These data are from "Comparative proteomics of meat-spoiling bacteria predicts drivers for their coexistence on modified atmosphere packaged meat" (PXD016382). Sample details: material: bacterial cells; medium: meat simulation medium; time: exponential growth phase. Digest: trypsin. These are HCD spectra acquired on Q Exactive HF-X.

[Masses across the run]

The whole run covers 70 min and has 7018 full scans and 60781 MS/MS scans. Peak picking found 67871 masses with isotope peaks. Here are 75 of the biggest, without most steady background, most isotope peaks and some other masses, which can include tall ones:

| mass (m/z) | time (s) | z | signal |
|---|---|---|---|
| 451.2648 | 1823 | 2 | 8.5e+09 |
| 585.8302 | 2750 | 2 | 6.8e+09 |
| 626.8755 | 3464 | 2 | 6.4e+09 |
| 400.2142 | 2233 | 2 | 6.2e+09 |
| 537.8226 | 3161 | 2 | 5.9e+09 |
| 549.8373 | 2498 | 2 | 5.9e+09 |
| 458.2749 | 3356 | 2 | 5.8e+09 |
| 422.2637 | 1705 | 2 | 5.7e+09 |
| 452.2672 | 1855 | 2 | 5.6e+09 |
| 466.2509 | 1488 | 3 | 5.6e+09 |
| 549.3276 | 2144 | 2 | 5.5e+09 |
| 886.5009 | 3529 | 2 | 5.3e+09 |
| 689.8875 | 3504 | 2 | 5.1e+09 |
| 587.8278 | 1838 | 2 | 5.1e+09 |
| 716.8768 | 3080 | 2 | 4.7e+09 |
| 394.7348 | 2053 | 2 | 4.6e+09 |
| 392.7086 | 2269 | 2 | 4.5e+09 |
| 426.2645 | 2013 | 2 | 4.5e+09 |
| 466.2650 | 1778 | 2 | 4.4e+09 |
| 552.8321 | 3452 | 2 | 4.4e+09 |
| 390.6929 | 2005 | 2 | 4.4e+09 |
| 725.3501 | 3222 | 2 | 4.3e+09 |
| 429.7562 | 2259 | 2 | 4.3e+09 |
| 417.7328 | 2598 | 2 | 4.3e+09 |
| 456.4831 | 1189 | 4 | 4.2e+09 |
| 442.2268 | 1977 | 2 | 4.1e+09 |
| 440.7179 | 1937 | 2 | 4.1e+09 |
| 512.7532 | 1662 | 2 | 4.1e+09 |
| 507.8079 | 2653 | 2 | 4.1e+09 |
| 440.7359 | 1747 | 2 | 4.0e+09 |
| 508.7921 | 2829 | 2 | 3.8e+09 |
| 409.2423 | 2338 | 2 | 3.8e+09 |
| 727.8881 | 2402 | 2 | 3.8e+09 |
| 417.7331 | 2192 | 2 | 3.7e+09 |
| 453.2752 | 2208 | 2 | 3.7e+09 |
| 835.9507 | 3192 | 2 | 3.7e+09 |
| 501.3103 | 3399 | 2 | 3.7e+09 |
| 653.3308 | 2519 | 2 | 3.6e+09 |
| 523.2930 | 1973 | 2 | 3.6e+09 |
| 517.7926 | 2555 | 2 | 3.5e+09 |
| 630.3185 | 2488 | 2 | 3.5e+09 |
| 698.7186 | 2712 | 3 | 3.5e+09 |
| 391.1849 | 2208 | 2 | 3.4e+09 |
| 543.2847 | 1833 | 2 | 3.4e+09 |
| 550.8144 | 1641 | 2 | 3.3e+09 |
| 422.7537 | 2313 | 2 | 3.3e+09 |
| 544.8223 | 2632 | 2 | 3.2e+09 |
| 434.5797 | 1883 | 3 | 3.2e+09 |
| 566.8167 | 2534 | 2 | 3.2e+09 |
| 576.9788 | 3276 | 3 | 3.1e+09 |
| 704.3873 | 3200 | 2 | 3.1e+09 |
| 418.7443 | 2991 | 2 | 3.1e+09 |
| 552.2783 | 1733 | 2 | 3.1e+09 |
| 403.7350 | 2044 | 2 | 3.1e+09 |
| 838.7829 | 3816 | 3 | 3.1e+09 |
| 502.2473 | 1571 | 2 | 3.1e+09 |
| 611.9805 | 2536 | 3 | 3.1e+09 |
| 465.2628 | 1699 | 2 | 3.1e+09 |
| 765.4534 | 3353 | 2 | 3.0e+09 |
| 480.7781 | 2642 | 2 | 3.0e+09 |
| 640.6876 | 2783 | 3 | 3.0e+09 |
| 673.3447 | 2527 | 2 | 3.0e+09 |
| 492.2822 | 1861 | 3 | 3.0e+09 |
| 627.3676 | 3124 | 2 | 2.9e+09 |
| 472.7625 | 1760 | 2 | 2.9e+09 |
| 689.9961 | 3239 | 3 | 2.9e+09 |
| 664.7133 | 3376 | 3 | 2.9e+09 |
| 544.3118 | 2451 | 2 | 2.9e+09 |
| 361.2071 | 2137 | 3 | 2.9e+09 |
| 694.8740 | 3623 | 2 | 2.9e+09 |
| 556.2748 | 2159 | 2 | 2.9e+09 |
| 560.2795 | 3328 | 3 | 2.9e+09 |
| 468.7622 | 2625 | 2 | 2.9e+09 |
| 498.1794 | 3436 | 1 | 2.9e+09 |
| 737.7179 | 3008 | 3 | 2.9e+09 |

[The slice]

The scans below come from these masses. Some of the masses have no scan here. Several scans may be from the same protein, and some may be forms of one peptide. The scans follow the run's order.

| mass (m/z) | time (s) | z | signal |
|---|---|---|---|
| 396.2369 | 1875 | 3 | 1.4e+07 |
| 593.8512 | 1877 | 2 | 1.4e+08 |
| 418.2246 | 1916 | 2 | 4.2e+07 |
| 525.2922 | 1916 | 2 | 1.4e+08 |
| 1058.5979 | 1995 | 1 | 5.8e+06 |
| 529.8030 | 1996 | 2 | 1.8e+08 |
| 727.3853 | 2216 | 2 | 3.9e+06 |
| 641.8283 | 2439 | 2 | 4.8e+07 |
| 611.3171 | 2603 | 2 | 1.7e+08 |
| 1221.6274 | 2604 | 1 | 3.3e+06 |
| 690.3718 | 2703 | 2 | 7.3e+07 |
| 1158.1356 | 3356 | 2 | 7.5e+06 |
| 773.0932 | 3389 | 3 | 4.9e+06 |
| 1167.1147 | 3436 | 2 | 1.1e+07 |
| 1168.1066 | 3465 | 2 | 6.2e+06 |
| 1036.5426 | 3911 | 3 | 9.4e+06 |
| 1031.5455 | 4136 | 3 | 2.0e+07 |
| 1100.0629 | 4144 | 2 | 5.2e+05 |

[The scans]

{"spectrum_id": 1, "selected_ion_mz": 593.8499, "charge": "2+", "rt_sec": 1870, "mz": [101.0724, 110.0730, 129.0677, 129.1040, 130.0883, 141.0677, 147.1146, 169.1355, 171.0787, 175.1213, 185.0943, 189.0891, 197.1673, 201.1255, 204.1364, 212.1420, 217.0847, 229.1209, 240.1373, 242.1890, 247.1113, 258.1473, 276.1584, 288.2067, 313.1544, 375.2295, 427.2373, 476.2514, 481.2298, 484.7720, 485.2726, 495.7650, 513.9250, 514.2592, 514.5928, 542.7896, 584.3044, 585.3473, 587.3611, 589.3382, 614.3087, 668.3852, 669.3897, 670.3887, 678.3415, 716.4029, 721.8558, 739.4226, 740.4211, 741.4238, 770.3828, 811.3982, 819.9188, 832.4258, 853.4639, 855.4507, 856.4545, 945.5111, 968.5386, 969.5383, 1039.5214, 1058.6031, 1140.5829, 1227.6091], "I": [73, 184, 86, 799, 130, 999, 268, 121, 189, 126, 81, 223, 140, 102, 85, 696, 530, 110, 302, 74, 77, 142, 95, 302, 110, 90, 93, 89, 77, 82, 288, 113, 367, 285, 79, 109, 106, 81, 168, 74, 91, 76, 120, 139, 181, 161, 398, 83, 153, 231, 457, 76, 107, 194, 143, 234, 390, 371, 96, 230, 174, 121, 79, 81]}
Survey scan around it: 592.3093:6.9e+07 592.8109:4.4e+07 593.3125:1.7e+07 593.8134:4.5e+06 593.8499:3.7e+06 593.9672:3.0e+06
Fragment assignments: 147.1146 [y1] | 204.1364 [y2] | 476.2514 [y5] | 589.3382 [y6] | 832.4258 [y8] | 945.5111 [y9] | 1058.6031 [y10] | 242.1890 [b2] | 129.1040 [y1-H2O] | 130.0883 [y1-NH3]
Sequence: KIINEINASGK
Match confidence: fairly high, 90%
From: ArgE/DapE family deacylase (KII88_01210, A0AB35FXL8)

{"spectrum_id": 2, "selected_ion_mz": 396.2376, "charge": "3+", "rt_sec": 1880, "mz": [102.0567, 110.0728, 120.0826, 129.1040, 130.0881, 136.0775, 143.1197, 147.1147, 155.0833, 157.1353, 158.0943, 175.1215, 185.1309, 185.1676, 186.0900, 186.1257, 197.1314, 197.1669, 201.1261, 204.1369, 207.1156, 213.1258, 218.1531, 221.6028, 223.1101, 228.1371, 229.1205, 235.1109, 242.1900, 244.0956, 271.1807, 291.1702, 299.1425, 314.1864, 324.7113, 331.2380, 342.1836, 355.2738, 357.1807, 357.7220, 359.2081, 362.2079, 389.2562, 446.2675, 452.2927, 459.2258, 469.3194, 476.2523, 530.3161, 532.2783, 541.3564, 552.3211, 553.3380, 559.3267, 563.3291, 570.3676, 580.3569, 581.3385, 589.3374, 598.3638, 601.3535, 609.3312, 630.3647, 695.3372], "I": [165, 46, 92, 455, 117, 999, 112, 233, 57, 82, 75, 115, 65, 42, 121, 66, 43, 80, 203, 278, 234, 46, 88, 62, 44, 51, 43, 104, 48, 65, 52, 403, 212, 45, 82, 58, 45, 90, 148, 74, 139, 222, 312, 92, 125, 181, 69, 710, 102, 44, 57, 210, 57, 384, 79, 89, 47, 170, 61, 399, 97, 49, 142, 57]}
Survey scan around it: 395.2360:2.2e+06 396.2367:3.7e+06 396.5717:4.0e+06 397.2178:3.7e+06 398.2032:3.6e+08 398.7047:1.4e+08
The same neutral mass as scan 1, at another charge and at about the same time. Shared peaks include scan 1's b2, y1, y2, y5 and y6.
Fragment assignments: 147.1147 [y1] | 204.1369 [y2] | 291.1702 [y3] | 362.2079 [y4] | 476.2523 [y5] | 589.3374 [y6] | 242.1900 [b2] | 355.2738 [b3] | 469.3194 [b4] | 598.3638 [b5] | 129.1040 [y1-H2O] | 130.0881 [y1-NH3] | 186.1257 [y2-H2O] | 459.2258 [y5-NH3] | 452.2927 [b4-NH3] | 580.3569 [b5-H2O] | 581.3385 [b5-NH3] | 570.3676 [a5] | 357.1807 [INE internal] | 102.0567 [immonium E]
Sequence: KIINEINASGK
Match confidence: high, 99%
From: ArgE/DapE family deacylase (KII88_01210, A0AB35FXL8)

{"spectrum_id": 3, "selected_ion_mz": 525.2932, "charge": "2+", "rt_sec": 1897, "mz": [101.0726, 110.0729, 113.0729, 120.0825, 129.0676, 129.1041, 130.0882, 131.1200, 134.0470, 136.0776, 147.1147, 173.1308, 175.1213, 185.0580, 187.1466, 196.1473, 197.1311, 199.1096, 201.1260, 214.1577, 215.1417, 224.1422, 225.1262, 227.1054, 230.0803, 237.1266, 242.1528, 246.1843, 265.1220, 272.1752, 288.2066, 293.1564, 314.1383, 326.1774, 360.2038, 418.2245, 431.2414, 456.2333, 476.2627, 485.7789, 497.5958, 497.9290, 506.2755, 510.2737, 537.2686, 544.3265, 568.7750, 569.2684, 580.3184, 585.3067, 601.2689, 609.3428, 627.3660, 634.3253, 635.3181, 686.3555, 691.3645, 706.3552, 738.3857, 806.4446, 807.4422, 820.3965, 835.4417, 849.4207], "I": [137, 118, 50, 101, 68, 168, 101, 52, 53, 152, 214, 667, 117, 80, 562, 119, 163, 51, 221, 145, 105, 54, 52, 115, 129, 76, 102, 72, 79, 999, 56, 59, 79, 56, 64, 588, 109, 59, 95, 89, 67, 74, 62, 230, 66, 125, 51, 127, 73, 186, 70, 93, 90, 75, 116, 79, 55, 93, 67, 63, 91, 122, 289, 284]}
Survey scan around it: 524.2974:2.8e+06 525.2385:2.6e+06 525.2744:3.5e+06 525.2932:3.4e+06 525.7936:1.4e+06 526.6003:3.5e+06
Fragment assignments: 147.1147 [y1] | 510.2737 [y4] | 609.3428 [y5] | 738.3857 [y6] | 835.4417 [y7] | 418.2245 [y7^2] | 215.1417 [b2] | 129.1041 [y1-H2O] | 130.0882 [y1-NH3] | 197.1311 [b2-H2O] | 187.1466 [a2] | 326.1774 [PEV internal] | 110.0729 [immonium H]
Sequence: TIPEVPHEK
Match confidence: high, 99%
From: ArgE/DapE family deacylase (KII88_01210, A0AB35FXL8)

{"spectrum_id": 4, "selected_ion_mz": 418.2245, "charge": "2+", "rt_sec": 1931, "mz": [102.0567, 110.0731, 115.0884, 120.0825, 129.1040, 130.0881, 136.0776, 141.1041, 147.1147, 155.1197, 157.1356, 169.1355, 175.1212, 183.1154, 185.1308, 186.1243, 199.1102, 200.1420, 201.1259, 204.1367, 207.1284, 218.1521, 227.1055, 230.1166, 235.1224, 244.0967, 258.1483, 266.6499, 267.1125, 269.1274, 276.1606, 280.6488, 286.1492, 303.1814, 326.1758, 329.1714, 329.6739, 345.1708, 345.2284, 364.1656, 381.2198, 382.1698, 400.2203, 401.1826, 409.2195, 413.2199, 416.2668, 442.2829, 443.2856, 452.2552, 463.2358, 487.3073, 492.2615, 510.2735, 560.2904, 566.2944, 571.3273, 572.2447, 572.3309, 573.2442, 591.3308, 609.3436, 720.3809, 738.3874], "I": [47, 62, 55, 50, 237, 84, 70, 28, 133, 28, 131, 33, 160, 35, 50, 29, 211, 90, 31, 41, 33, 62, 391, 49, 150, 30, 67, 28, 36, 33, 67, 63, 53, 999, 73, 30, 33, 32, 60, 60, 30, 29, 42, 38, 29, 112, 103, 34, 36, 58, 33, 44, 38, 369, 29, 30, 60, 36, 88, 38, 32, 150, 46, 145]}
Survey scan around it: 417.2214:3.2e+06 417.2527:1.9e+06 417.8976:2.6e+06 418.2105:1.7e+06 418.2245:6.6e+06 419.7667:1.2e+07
Compared with scan 3, the neutral mass is about 214.14 Da lighter. The two peak together, so the shorter may have broken off the longer in the ion source. The peaks in common include that scan's y1, y4, y5 and y6.
Fragment assignments: 147.1147 [y1] | 276.1606 [y2] | 413.2199 [y3] | 510.2735 [y4] | 609.3436 [y5] | 738.3874 [y6] | 227.1055 [b2] | 326.1758 [b3] | 560.2904 [b5] | 280.6488 [b5^2] | 345.1708 [b6^2] | 129.1040 [y1-H2O] | 130.0881 [y1-NH3] | 258.1483 [y2-H2O] | 492.2615 [y4-H2O] | 591.3308 [y5-H2O] | 720.3809 [y6-H2O] | 199.1102 [a2] | 409.2195 [precursor-H2O^2] | 364.1656 [PHE internal] | 463.2358 [EVPH internal] | 102.0567 [immonium E] | 110.0731 [immonium H]
Sequence: PEVPHEK
Match confidence: high, 99%
From: ArgE/DapE family deacylase (KII88_01210, A0AB35FXL8)

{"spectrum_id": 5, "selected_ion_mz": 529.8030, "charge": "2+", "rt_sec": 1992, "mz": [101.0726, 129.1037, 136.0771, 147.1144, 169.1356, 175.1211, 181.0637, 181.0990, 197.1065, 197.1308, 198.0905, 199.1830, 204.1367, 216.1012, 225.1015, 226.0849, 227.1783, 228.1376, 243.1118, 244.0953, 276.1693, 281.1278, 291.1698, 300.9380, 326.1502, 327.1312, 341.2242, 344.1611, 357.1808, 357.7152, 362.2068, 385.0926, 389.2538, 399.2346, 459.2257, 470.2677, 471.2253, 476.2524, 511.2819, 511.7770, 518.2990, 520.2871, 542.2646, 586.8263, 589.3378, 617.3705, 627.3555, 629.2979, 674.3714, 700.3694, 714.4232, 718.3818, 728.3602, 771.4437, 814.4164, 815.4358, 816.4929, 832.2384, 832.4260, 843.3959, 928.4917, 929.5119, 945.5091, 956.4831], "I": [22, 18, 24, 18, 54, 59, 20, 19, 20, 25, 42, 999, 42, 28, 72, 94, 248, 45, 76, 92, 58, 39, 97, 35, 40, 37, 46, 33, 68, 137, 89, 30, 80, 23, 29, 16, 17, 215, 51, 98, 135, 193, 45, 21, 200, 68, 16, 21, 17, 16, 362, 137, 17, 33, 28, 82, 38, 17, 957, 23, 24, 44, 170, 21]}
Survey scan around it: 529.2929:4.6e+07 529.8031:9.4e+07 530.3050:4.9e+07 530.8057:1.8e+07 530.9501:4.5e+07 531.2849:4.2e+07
Relative to scan 1, the neutral mass is about 128.09 Da lighter. Recurring here: scan 1's y1, y2, y5, y6, y8 and y9.
Fragment assignments: 147.1144 [y1] | 204.1367 [y2] | 291.1698 [y3] | 362.2068 [y4] | 476.2524 [y5] | 589.3378 [y6] | 718.3818 [y7] | 832.4260 [y8] | 945.5091 [y9] | 227.1783 [b2] | 341.2242 [b3] | 470.2677 [b4] | 129.1037 [y1-H2O] | 459.2257 [y5-NH3] | 700.3694 [y7-H2O] | 814.4164 [y8-H2O] | 928.4917 [y9-NH3] | 199.1830 [a2] | 198.0905 [ASG-H2O internal] | 216.1012 [ASG internal] | 226.0849 [NE-H2O internal] | 228.1376 [IN internal] | 244.0953 [NE internal] | 357.1808 [INE internal] | 471.2253 [NEIN internal]
Sequence: IINEINASGK
Match confidence: high, 99%
From: ArgE/DapE family deacylase (KII88_01210, A0AB35FXL8)
Apparently also in the isolation window: QNTPVEITR (2+, m/z 529.29): 175.1211 [y1] | 243.1118 [b2] | 276.1693 [y2] | 344.1611 [b3] | 389.2538 [y3] | 518.2990 [y4] | 617.3705 [y5] | 714.4232 [y6] | 929.5119 [y8]

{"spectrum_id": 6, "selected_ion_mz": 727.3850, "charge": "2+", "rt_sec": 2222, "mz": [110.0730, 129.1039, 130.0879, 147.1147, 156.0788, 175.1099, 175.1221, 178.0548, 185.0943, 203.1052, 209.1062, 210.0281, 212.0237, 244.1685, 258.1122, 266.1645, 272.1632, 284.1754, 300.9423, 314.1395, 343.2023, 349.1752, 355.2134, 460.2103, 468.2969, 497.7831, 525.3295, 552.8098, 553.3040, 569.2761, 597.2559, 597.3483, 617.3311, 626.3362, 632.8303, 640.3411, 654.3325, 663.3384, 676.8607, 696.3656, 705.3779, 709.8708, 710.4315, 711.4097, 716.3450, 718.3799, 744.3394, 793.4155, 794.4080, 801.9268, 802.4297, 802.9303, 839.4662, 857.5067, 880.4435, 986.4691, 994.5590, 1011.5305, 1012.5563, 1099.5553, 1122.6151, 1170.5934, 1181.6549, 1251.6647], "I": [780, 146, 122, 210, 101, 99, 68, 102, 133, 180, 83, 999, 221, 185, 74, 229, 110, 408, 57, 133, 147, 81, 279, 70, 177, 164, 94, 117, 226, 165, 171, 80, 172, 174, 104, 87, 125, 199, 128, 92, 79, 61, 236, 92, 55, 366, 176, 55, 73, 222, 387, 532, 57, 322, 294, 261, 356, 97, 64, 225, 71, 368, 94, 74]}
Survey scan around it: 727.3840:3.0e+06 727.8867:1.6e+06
Fragment assignments: 147.1147 [y1] | 284.1754 [y2] | 355.2134 [y3] | 468.2969 [y4] | 597.3483 [y5] | 710.4315 [y6] | 857.5067 [y7] | 994.5590 [y8] | 497.7831 [y8^2] | 1122.6151 [y9] | 1251.6647 [y10] | 626.3362 [y10^2] | 676.8607 [y11^2] | 203.1052 [b2] | 460.2103 [b4] | 744.3394 [b6] | 986.4691 [b8] | 1099.5553 [b9] | 1170.5934 [b10] | 654.3325 [b11^2] | 129.1039 [y1-H2O] | 130.0879 [y1-NH3] | 266.1645 [y2-H2O] | 552.8098 [y9-H2O^2] | 553.3040 [y9-NH3^2] | 617.3311 [y10-H2O^2] | 185.0943 [b2-H2O] | 314.1395 [b3-H2O] | 175.1099 [a2] | 716.3450 [a6] | 718.3799 [precursor-H2O^2] | 209.1062 [AH internal] | 258.1122 [EQ internal] | 110.0730 [immonium H]
Sequence: TTEQHFLEIAHK
Match confidence: high, 99%
From: ArgE/DapE family deacylase (KII88_01210, A0AB35FXL8)

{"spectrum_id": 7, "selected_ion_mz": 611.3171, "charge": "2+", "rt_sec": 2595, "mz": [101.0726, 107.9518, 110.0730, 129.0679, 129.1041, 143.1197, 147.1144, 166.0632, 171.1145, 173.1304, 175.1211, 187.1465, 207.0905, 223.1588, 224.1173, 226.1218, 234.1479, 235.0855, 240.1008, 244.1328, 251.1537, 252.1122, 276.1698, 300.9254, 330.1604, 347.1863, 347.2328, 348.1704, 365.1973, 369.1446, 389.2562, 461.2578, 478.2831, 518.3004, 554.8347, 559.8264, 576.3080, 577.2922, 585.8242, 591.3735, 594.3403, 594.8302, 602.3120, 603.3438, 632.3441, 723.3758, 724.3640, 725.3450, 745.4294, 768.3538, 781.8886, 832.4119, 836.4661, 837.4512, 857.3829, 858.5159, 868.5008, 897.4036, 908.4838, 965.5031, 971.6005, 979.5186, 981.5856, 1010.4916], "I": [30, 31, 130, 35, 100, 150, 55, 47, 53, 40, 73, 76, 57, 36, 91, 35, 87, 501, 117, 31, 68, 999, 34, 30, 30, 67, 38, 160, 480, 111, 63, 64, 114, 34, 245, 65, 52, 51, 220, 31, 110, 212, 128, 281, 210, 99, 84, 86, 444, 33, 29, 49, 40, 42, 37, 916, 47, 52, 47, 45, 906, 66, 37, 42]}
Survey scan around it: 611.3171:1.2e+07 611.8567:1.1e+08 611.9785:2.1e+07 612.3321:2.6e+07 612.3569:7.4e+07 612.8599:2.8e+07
Fragment assignments: 147.1144 [y1] | 234.1479 [y2] | 347.2328 [y3] | 576.3080 [y5] | 723.3758 [y6] | 836.4661 [y7] | 965.5031 [y8] | 129.1041 [y1-H2O] | 240.1008 [b2-NH3] | 369.1446 [b3-NH3] | 857.3829 [b7-H2O] | 101.0726 [a1] | 602.3120 [precursor-H2O^2]
Sequence: QQELFNDISK
Match confidence: fairly high, 90%
From: ArgE/DapE family deacylase (KII88_01210, A0AB35FXL8)
Apparently also in the isolation window: NHLLLNEITR (2+, m/z 611.85): 175.1211 [y1] | 252.1122 [b2] | 276.1698 [y2] | 365.1973 [b3] | 389.2562 [y3] | 478.2831 [b4] | 518.3004 [y4] | 632.3441 [y5] | 745.4294 [y6] | 858.5159 [y7] | 971.6005 [y8]

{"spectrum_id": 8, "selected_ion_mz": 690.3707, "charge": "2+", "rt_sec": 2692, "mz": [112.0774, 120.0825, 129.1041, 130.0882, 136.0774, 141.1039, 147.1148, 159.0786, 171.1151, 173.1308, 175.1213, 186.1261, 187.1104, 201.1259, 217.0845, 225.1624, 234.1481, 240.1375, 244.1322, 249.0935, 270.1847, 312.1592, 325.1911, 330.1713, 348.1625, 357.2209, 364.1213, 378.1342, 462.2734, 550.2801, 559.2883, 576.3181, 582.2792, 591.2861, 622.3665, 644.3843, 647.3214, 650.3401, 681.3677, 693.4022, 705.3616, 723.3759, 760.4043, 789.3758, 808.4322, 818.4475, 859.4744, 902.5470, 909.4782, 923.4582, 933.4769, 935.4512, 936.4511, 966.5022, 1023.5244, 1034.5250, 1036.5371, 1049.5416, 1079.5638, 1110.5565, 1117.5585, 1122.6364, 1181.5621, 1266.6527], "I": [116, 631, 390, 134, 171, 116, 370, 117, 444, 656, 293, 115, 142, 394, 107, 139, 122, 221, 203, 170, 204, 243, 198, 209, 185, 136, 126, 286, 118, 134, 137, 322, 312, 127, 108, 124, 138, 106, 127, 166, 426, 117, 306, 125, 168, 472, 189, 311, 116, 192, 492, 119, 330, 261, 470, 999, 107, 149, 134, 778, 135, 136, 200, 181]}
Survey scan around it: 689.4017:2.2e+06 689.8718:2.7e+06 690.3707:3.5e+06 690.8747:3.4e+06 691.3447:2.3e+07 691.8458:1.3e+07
Fragment assignments: 147.1148 [y1] | 622.3665 [y5] | 693.4022 [y6] | 808.4322 [y7] | 909.4782 [y8] | 966.5022 [y9] | 1023.5244 [y10] | 1110.5565 [y11] | 1266.6527 [y13] | 171.1151 [b2] | 270.1847 [b3] | 357.2209 [b4] | 129.1041 [y1-H2O] | 130.0882 [y1-NH3] | 681.3677 [precursor-H2O^2] | 244.1322 [GVS internal] | 120.0825 [immonium F]
Sequence: IGVSGGTDASQFIK
Match confidence: high, 99%
From: ArgE/DapE family deacylase (KII88_01210, A0AB35FXL8)

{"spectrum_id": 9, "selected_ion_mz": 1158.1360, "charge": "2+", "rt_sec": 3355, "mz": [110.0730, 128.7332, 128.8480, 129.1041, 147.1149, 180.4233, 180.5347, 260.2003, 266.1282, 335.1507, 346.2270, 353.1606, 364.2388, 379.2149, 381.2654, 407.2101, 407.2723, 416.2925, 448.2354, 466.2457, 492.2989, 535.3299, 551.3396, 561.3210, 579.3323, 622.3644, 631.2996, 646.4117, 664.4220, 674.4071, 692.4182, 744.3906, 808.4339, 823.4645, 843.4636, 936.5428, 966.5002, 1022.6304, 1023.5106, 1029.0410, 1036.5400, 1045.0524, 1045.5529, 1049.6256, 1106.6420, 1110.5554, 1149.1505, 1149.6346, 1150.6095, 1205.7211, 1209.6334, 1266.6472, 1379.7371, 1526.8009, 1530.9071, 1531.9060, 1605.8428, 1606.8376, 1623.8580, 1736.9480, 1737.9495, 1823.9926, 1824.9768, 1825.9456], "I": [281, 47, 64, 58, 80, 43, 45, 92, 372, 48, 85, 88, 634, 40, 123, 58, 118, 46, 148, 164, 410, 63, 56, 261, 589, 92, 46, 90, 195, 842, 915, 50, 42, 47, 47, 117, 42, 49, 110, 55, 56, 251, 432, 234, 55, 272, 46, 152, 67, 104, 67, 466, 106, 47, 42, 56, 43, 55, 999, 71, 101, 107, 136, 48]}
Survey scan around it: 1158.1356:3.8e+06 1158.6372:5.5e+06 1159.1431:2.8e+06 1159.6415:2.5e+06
Relative to scan 8, this peptide measures about 935.53 Da heavier. Recurring here: scan 8's y1, y5, y7, y9, y11 and y13. Shifted by that mass: scan 8's b2 to 1106.6420 (b10 here), b3 to 1205.7211 (b11 here).
Fragment assignments: 147.1149 [y1] | 260.2003 [y2] | 407.2723 [y3] | 535.3299 [y4] | 622.3644 [y5] | 808.4339 [y7] | 966.5002 [y9] | 1110.5554 [y11] | 1209.6334 [y12] | 1266.6472 [y13] | 1379.7371 [y14] | 1526.8009 [y15] | 1623.8580 [y16] | 1736.9480 [y17] | 1823.9926 [y18] | 1045.0524 [y20^2] | 364.2388 [b3] | 492.2989 [b4] | 579.3323 [b5] | 692.4182 [b6] | 936.5428 [b8] | 1049.6256 [b9] | 1106.6420 [b10] | 1205.7211 [b11] | 129.1041 [y1-H2O] | 1606.8376 [y16-NH3] | 1036.5400 [y20-NH3^2] | 346.2270 [b3-H2O] | 561.3210 [b5-H2O] | 674.4071 [b6-H2O] | 1605.8428 [b16-NH3] | 551.3396 [a5] | 664.4220 [a6] | 1149.6346 [precursor-NH3^2] | 266.1282 [HQ internal] | 335.1507 [HQS-H2O internal] | 353.1606 [HQS internal] | 379.2149 [IHQ internal] | 466.2457 [IHQS internal] | 110.0730 [immonium H] | 1045.5529 [y20^2 isotope] | 1737.9495 [y17 isotope]
Sequence: LIHQSLPFIGVSGGTDASQFIK
Match confidence: high, 99%
From: ArgE/DapE family deacylase (KII88_01210, A0AB35FXL8)

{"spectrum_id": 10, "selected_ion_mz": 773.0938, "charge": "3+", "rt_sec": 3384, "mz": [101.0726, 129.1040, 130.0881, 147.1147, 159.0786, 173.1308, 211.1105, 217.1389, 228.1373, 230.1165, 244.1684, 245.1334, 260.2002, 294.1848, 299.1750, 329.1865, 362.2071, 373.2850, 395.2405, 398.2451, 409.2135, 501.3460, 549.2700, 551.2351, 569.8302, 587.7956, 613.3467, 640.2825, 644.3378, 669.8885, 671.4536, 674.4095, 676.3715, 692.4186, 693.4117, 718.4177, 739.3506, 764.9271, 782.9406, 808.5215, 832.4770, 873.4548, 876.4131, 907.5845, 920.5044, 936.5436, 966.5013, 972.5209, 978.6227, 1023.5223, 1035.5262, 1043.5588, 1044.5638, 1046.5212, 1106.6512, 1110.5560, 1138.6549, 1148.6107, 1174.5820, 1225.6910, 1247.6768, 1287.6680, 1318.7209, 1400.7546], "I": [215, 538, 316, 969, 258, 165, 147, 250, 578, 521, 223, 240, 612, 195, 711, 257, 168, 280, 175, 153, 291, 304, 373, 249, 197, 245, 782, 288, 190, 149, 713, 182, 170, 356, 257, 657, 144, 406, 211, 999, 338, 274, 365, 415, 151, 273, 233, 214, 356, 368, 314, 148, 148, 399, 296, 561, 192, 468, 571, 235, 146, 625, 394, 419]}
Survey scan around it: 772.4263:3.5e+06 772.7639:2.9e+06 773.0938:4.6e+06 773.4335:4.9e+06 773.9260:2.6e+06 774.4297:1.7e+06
Fragment assignments: 147.1147 [y1] | 260.2002 [y2] | 966.5013 [y9] | 1023.5223 [y10] | 1110.5560 [y11] | 692.4186 [b6] | 395.2405 [b7^2] | 936.5436 [b8] | 1106.6512 [b10] | 129.1040 [y1-H2O] | 130.0881 [y1-NH3] | 676.3715 [y6-NH3] | 674.4095 [b6-H2O] | 329.1865 [QSL internal] | 101.0726 [immonium Q]
Sequence: LIHQSLPFIGVSGGTDASQFIK as its M+2 isotope
Match confidence: fairly high, 90%
From: ArgE/DapE family deacylase (KII88_01210, A0AB35FXL8)

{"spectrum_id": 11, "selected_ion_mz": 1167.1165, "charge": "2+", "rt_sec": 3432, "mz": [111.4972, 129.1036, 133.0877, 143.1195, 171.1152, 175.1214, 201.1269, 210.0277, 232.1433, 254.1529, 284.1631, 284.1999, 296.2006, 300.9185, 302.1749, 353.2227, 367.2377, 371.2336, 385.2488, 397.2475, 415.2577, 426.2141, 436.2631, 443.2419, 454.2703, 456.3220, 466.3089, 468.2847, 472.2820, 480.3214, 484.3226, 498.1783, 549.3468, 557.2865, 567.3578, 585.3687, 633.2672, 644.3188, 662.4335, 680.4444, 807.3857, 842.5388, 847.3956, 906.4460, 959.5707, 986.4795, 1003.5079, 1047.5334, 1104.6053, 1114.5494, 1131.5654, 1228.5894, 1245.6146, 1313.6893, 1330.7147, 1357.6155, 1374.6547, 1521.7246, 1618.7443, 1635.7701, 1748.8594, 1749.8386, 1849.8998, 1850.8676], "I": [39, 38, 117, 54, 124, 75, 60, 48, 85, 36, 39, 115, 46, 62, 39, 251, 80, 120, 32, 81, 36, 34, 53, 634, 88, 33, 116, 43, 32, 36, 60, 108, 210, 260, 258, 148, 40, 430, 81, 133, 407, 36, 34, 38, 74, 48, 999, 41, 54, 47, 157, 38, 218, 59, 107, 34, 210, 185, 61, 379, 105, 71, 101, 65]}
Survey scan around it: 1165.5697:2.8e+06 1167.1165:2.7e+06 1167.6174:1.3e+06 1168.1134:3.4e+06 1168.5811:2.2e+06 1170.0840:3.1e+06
Fragment assignments: 175.1214 [y1] | 232.1433 [y2] | 443.2419 [y4] | 557.2865 [y5] | 644.3188 [y6] | 807.3857 [y7] | 906.4460 [y8] | 1003.5079 [y9] | 1131.5654 [y10] | 1245.6146 [y11] | 1374.6547 [y12] | 1521.7246 [y13] | 1635.7701 [y14] | 1748.8594 [y15] | 1849.8998 [y16] | 171.1152 [b2] | 284.1999 [b3] | 371.2336 [b4] | 484.3226 [b5] | 585.3687 [b6] | 959.5707 [b9] | 1330.7147 [b12] | 426.2141 [y4-NH3] | 986.4795 [y9-NH3] | 1114.5494 [y10-NH3] | 1228.5894 [y11-NH3] | 1618.7443 [y14-NH3] | 353.2227 [b4-H2O] | 466.3089 [b5-H2O] | 567.3578 [b6-H2O] | 680.4444 [b7-H2O] | 1313.6893 [b12-NH3] | 143.1195 [a2] | 456.3220 [a5] | 201.1269 [LS internal] | 284.1631 [SLT-H2O internal] | 302.1749 [SLT internal] | 415.2577 [LSLT internal]
Sequence: AVLSLTINFENQPVYSNPNGR
Match confidence: high, 99%
From: ArgE/DapE family deacylase (KII88_01210, A0AB35FXL8)

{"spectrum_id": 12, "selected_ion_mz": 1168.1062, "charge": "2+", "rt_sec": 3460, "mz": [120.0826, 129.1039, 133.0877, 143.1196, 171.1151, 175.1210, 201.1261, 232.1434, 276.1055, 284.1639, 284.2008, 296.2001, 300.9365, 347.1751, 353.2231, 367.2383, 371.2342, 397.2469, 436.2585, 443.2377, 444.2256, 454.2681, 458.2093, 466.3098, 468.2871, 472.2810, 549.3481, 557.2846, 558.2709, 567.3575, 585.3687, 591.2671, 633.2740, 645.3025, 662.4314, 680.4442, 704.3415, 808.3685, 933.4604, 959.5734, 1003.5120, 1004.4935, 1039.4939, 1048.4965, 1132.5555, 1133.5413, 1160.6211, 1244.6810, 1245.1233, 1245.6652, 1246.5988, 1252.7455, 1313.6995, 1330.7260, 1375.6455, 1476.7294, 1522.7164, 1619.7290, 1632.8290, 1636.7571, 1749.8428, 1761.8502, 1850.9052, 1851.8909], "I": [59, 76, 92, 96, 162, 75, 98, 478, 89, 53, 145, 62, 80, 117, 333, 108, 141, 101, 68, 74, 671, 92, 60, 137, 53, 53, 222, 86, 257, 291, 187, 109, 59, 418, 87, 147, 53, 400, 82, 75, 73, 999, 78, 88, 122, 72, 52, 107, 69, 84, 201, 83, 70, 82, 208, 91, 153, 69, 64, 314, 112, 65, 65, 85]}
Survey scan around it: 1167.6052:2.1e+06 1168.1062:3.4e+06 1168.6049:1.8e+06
Fragment assignments: 175.1210 [y1] | 232.1434 [y2] | 347.1751 [y3] | 444.2256 [y4] | 558.2709 [y5] | 645.3025 [y6] | 808.3685 [y7] | 1004.4935 [y9] | 1132.5555 [y10] | 1246.5988 [y11] | 1375.6455 [y12] | 1522.7164 [y13] | 1636.7571 [y14] | 1749.8428 [y15] | 1850.9052 [y16] | 171.1151 [b2] | 284.2008 [b3] | 371.2342 [b4] | 585.3687 [b6] | 959.5734 [b9] | 1330.7260 [b12] | 1619.7290 [y14-NH3] | 353.2231 [b4-H2O] | 466.3098 [b5-H2O] | 567.3575 [b6-H2O] | 680.4442 [b7-H2O] | 1313.6995 [b12-NH3] | 143.1196 [a2] | 201.1261 [LS internal] | 120.0826 [immonium F]
Sequence: AVLSLTINFENQPVYSNPN[Deamidated]GR as its M+1 isotope
Match confidence: fairly high, 90%
From: ArgE/DapE family deacylase (KII88_01210, A0AB35FXL8)

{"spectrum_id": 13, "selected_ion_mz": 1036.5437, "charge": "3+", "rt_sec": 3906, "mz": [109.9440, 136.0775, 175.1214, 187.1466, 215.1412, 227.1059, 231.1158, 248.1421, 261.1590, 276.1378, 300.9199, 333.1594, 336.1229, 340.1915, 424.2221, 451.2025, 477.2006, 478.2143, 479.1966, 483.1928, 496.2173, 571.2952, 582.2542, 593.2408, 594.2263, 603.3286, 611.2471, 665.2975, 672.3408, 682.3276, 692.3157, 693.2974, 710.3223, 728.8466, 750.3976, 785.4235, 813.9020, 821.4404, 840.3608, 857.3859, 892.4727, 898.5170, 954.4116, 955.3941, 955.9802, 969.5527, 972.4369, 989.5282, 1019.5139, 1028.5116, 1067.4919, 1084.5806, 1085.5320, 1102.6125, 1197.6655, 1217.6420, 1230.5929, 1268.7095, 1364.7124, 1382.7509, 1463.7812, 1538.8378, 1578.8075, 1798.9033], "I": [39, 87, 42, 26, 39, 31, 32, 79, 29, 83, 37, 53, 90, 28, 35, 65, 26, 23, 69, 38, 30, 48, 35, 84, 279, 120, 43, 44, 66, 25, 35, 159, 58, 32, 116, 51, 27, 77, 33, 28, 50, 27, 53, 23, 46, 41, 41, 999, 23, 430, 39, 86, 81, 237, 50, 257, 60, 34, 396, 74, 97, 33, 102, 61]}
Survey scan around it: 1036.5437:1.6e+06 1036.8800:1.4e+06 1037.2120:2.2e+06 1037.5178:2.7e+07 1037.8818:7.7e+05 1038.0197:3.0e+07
Fragment assignments: 261.1590 [y2] | 424.2221 [y3] | 571.2952 [y4] | 672.3408 [y5] | 785.4235 [y6] | 898.5170 [y7] | 969.5527 [y8] | 1084.5806 [y9] | 1197.6655 [y10] | 1268.7095 [y11] | 1382.7509 [y12] | 1538.8378 [y14] | 215.1412 [b2] | 1230.5929 [b12] | 728.8466 [b14^2] | 813.9020 [b16^2] | 955.9802 [b19^2] | 892.4727 [b9-NH3] | 187.1466 [a2] | 340.1915 [PEL internal] | 136.0775 [immonium Y]
Sequence: ITSQGITAHSSM[Oxidation]PELGVNAIDALLTFYNK
Match confidence: high, 99%
From: ArgE/DapE family deacylase (KII88_01210, A0AB35FXL8)

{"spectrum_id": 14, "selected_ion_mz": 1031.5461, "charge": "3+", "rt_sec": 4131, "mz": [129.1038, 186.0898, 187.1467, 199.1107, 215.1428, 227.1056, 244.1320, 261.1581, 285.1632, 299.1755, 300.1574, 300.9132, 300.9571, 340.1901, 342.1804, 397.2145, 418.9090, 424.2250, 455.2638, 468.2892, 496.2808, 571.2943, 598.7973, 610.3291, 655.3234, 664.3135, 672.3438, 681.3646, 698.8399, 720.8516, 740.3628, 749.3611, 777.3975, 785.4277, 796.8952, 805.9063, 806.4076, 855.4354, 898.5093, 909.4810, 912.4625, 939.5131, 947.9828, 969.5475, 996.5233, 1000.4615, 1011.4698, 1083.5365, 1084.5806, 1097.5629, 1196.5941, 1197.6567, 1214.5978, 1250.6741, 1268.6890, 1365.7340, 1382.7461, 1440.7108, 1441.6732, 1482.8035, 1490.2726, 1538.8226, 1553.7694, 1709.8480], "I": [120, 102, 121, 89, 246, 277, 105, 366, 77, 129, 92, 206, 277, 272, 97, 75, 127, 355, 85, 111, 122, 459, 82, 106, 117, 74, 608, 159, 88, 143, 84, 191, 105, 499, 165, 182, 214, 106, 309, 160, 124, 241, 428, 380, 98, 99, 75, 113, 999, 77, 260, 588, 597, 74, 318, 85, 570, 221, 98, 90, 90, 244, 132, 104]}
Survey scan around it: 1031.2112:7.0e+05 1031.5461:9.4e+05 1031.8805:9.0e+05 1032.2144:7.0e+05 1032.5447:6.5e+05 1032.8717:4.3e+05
Fragment assignments: 261.1581 [y2] | 424.2250 [y3] | 571.2943 [y4] | 672.3438 [y5] | 785.4277 [y6] | 898.5093 [y7] | 969.5475 [y8] | 1084.5806 [y9] | 1197.6567 [y10] | 1268.6890 [y11] | 1382.7461 [y12] | 1538.8226 [y14] | 939.5131 [y17^2] | 215.1428 [b2] | 909.4810 [b9] | 996.5233 [b10] | 1083.5365 [b11] | 1214.5978 [b12] | 1440.7108 [b14] | 720.8516 [b14^2] | 1553.7694 [b15] | 777.3975 [b15^2] | 805.9063 [b16^2] | 1709.8480 [b17] | 855.4354 [b17^2] | 912.4625 [b18^2] | 947.9828 [b19^2] | 1097.5629 [b22^2] | 129.1038 [y1-H2O] | 244.1320 [y2-NH3] | 655.3234 [y5-NH3] | 1250.6741 [y11-H2O] | 1365.7340 [y12-NH3] | 1196.5941 [b12-H2O] | 598.7973 [b12-H2O^2] | 796.8952 [b16-H2O^2] | 187.1467 [a2] | 186.0898 [QG internal] | 199.1107 [PE-CO internal] | 227.1056 [PE internal] | 299.1755 [QGI internal] | 300.1574 [ELG internal] | 340.1901 [PEL internal] | 342.1804 [GVNA internal] | 397.2145 [PELG internal] | 496.2808 [PELGV internal] | 610.3291 [PELGVN internal] | 806.4076 [b16^2 isotope]
Sequence: ITSQGITAHSSMPELGVNAIDALLTFYNK as its M+1 isotope
Match confidence: high, 99%
From: ArgE/DapE family deacylase (KII88_01210, A0AB35FXL8)

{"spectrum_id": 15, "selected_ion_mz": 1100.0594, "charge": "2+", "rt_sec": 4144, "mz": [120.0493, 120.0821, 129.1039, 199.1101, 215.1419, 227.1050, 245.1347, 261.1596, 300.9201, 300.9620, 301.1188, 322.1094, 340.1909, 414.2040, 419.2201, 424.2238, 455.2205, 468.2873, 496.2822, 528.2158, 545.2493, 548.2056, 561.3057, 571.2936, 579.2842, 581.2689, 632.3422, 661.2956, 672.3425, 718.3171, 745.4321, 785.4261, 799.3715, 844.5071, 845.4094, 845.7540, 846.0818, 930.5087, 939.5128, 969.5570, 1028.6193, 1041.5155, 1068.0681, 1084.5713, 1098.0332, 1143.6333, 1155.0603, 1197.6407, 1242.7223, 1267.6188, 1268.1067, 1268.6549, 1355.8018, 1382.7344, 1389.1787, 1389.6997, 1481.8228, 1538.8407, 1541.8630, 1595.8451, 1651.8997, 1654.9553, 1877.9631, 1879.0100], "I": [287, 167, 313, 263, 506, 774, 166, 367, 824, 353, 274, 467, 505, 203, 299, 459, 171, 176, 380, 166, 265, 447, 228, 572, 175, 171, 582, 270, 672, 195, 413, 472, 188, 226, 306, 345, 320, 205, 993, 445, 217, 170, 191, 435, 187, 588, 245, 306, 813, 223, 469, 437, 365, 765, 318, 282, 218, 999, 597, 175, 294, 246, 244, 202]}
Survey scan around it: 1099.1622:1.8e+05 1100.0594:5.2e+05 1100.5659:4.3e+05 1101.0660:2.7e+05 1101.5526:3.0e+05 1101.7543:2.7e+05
Relative to scan 13, this peptide measures about 908.51 Da lighter. The peaks in common include that scan's y4, y5, y6, y8, y9, y10, y12 and y14.
Fragment assignments: 261.1596 [y2] | 424.2238 [y3] | 571.2936 [y4] | 672.3425 [y5] | 785.4261 [y6] | 969.5570 [y8] | 1084.5713 [y9] | 1197.6407 [y10] | 1382.7344 [y12] | 1481.8228 [y13] | 1538.8407 [y14] | 1651.8997 [y15] | 939.5128 [y17^2] | 322.1094 [b3] | 548.2056 [b5] | 661.2956 [b6] | 718.3171 [b7] | 129.1039 [y1-H2O] | 930.5087 [y17-H2O^2] | 799.3715 [b8-H2O] | 1068.0681 [precursor-CH4SO^2] | 340.1909 [PEL internal] | 414.2040 [NAID internal] | 496.2822 [PELGV internal] | 120.0821 [immonium F]
Sequence: SSM[Oxidation]PELGVNAIDALLTFYNK
Match confidence: fairly high, 90%
From: ArgE/DapE family deacylase (KII88_01210, A0AB35FXL8)

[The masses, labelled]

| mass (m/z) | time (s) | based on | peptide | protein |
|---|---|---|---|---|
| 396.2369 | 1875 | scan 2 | KIINEINASGK | ArgE/DapE family deacylase (A0AB35FXL8) |
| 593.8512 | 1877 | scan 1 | KIINEINASGK | ArgE/DapE family deacylase (A0AB35FXL8) |
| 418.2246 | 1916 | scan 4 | PEVPHEK | ArgE/DapE family deacylase (A0AB35FXL8) |
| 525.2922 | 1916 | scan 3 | TIPEVPHEK | ArgE/DapE family deacylase (A0AB35FXL8) |
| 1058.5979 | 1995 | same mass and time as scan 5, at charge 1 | IINEINASGK | ArgE/DapE family deacylase (A0AB35FXL8) |
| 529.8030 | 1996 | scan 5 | IINEINASGK | ArgE/DapE family deacylase (A0AB35FXL8) |
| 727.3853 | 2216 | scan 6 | TTEQHFLEIAHK | ArgE/DapE family deacylase (A0AB35FXL8) |
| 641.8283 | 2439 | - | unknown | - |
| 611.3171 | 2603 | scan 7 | QQELFNDISK | ArgE/DapE family deacylase (A0AB35FXL8) |
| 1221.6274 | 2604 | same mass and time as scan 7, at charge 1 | QQELFNDISK | ArgE/DapE family deacylase (A0AB35FXL8) |
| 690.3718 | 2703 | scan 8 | IGVSGGTDASQFIK | ArgE/DapE family deacylase (A0AB35FXL8) |
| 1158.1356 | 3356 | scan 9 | LIHQSLPFIGVSGGTDASQFIK | ArgE/DapE family deacylase (A0AB35FXL8) |
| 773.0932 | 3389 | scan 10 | LIHQSLPFIGVSGGTDASQFIK as its M+2 isotope | ArgE/DapE family deacylase (A0AB35FXL8) |
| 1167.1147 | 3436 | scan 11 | AVLSLTINFENQPVYSNPNGR | ArgE/DapE family deacylase (A0AB35FXL8) |
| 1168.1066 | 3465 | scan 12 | AVLSLTINFENQPVYSNPN[Deamidated]GR as its M+1 isotope | ArgE/DapE family deacylase (A0AB35FXL8) |
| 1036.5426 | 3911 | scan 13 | ITSQGITAHSSM[Oxidation]PELGVNAIDALLTFYNK | ArgE/DapE family deacylase (A0AB35FXL8) |
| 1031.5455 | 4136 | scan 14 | ITSQGITAHSSMPELGVNAIDALLTFYNK as its M+1 isotope | ArgE/DapE family deacylase (A0AB35FXL8) |
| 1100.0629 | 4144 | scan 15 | SSM[Oxidation]PELGVNAIDALLTFYNK | ArgE/DapE family deacylase (A0AB35FXL8) |

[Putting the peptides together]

- Scans 1, 2, 3, 4, 5, 6, 7, 8, 9, 10, 11, 12, 13, 14 and 15: 11 peptides of ArgE/DapE family deacylase (KII88_01210, A0AB35FXL8). These scans cover residues 197-208, 215-253, 290-298, 305-336 and 348-369 of its 414 residues.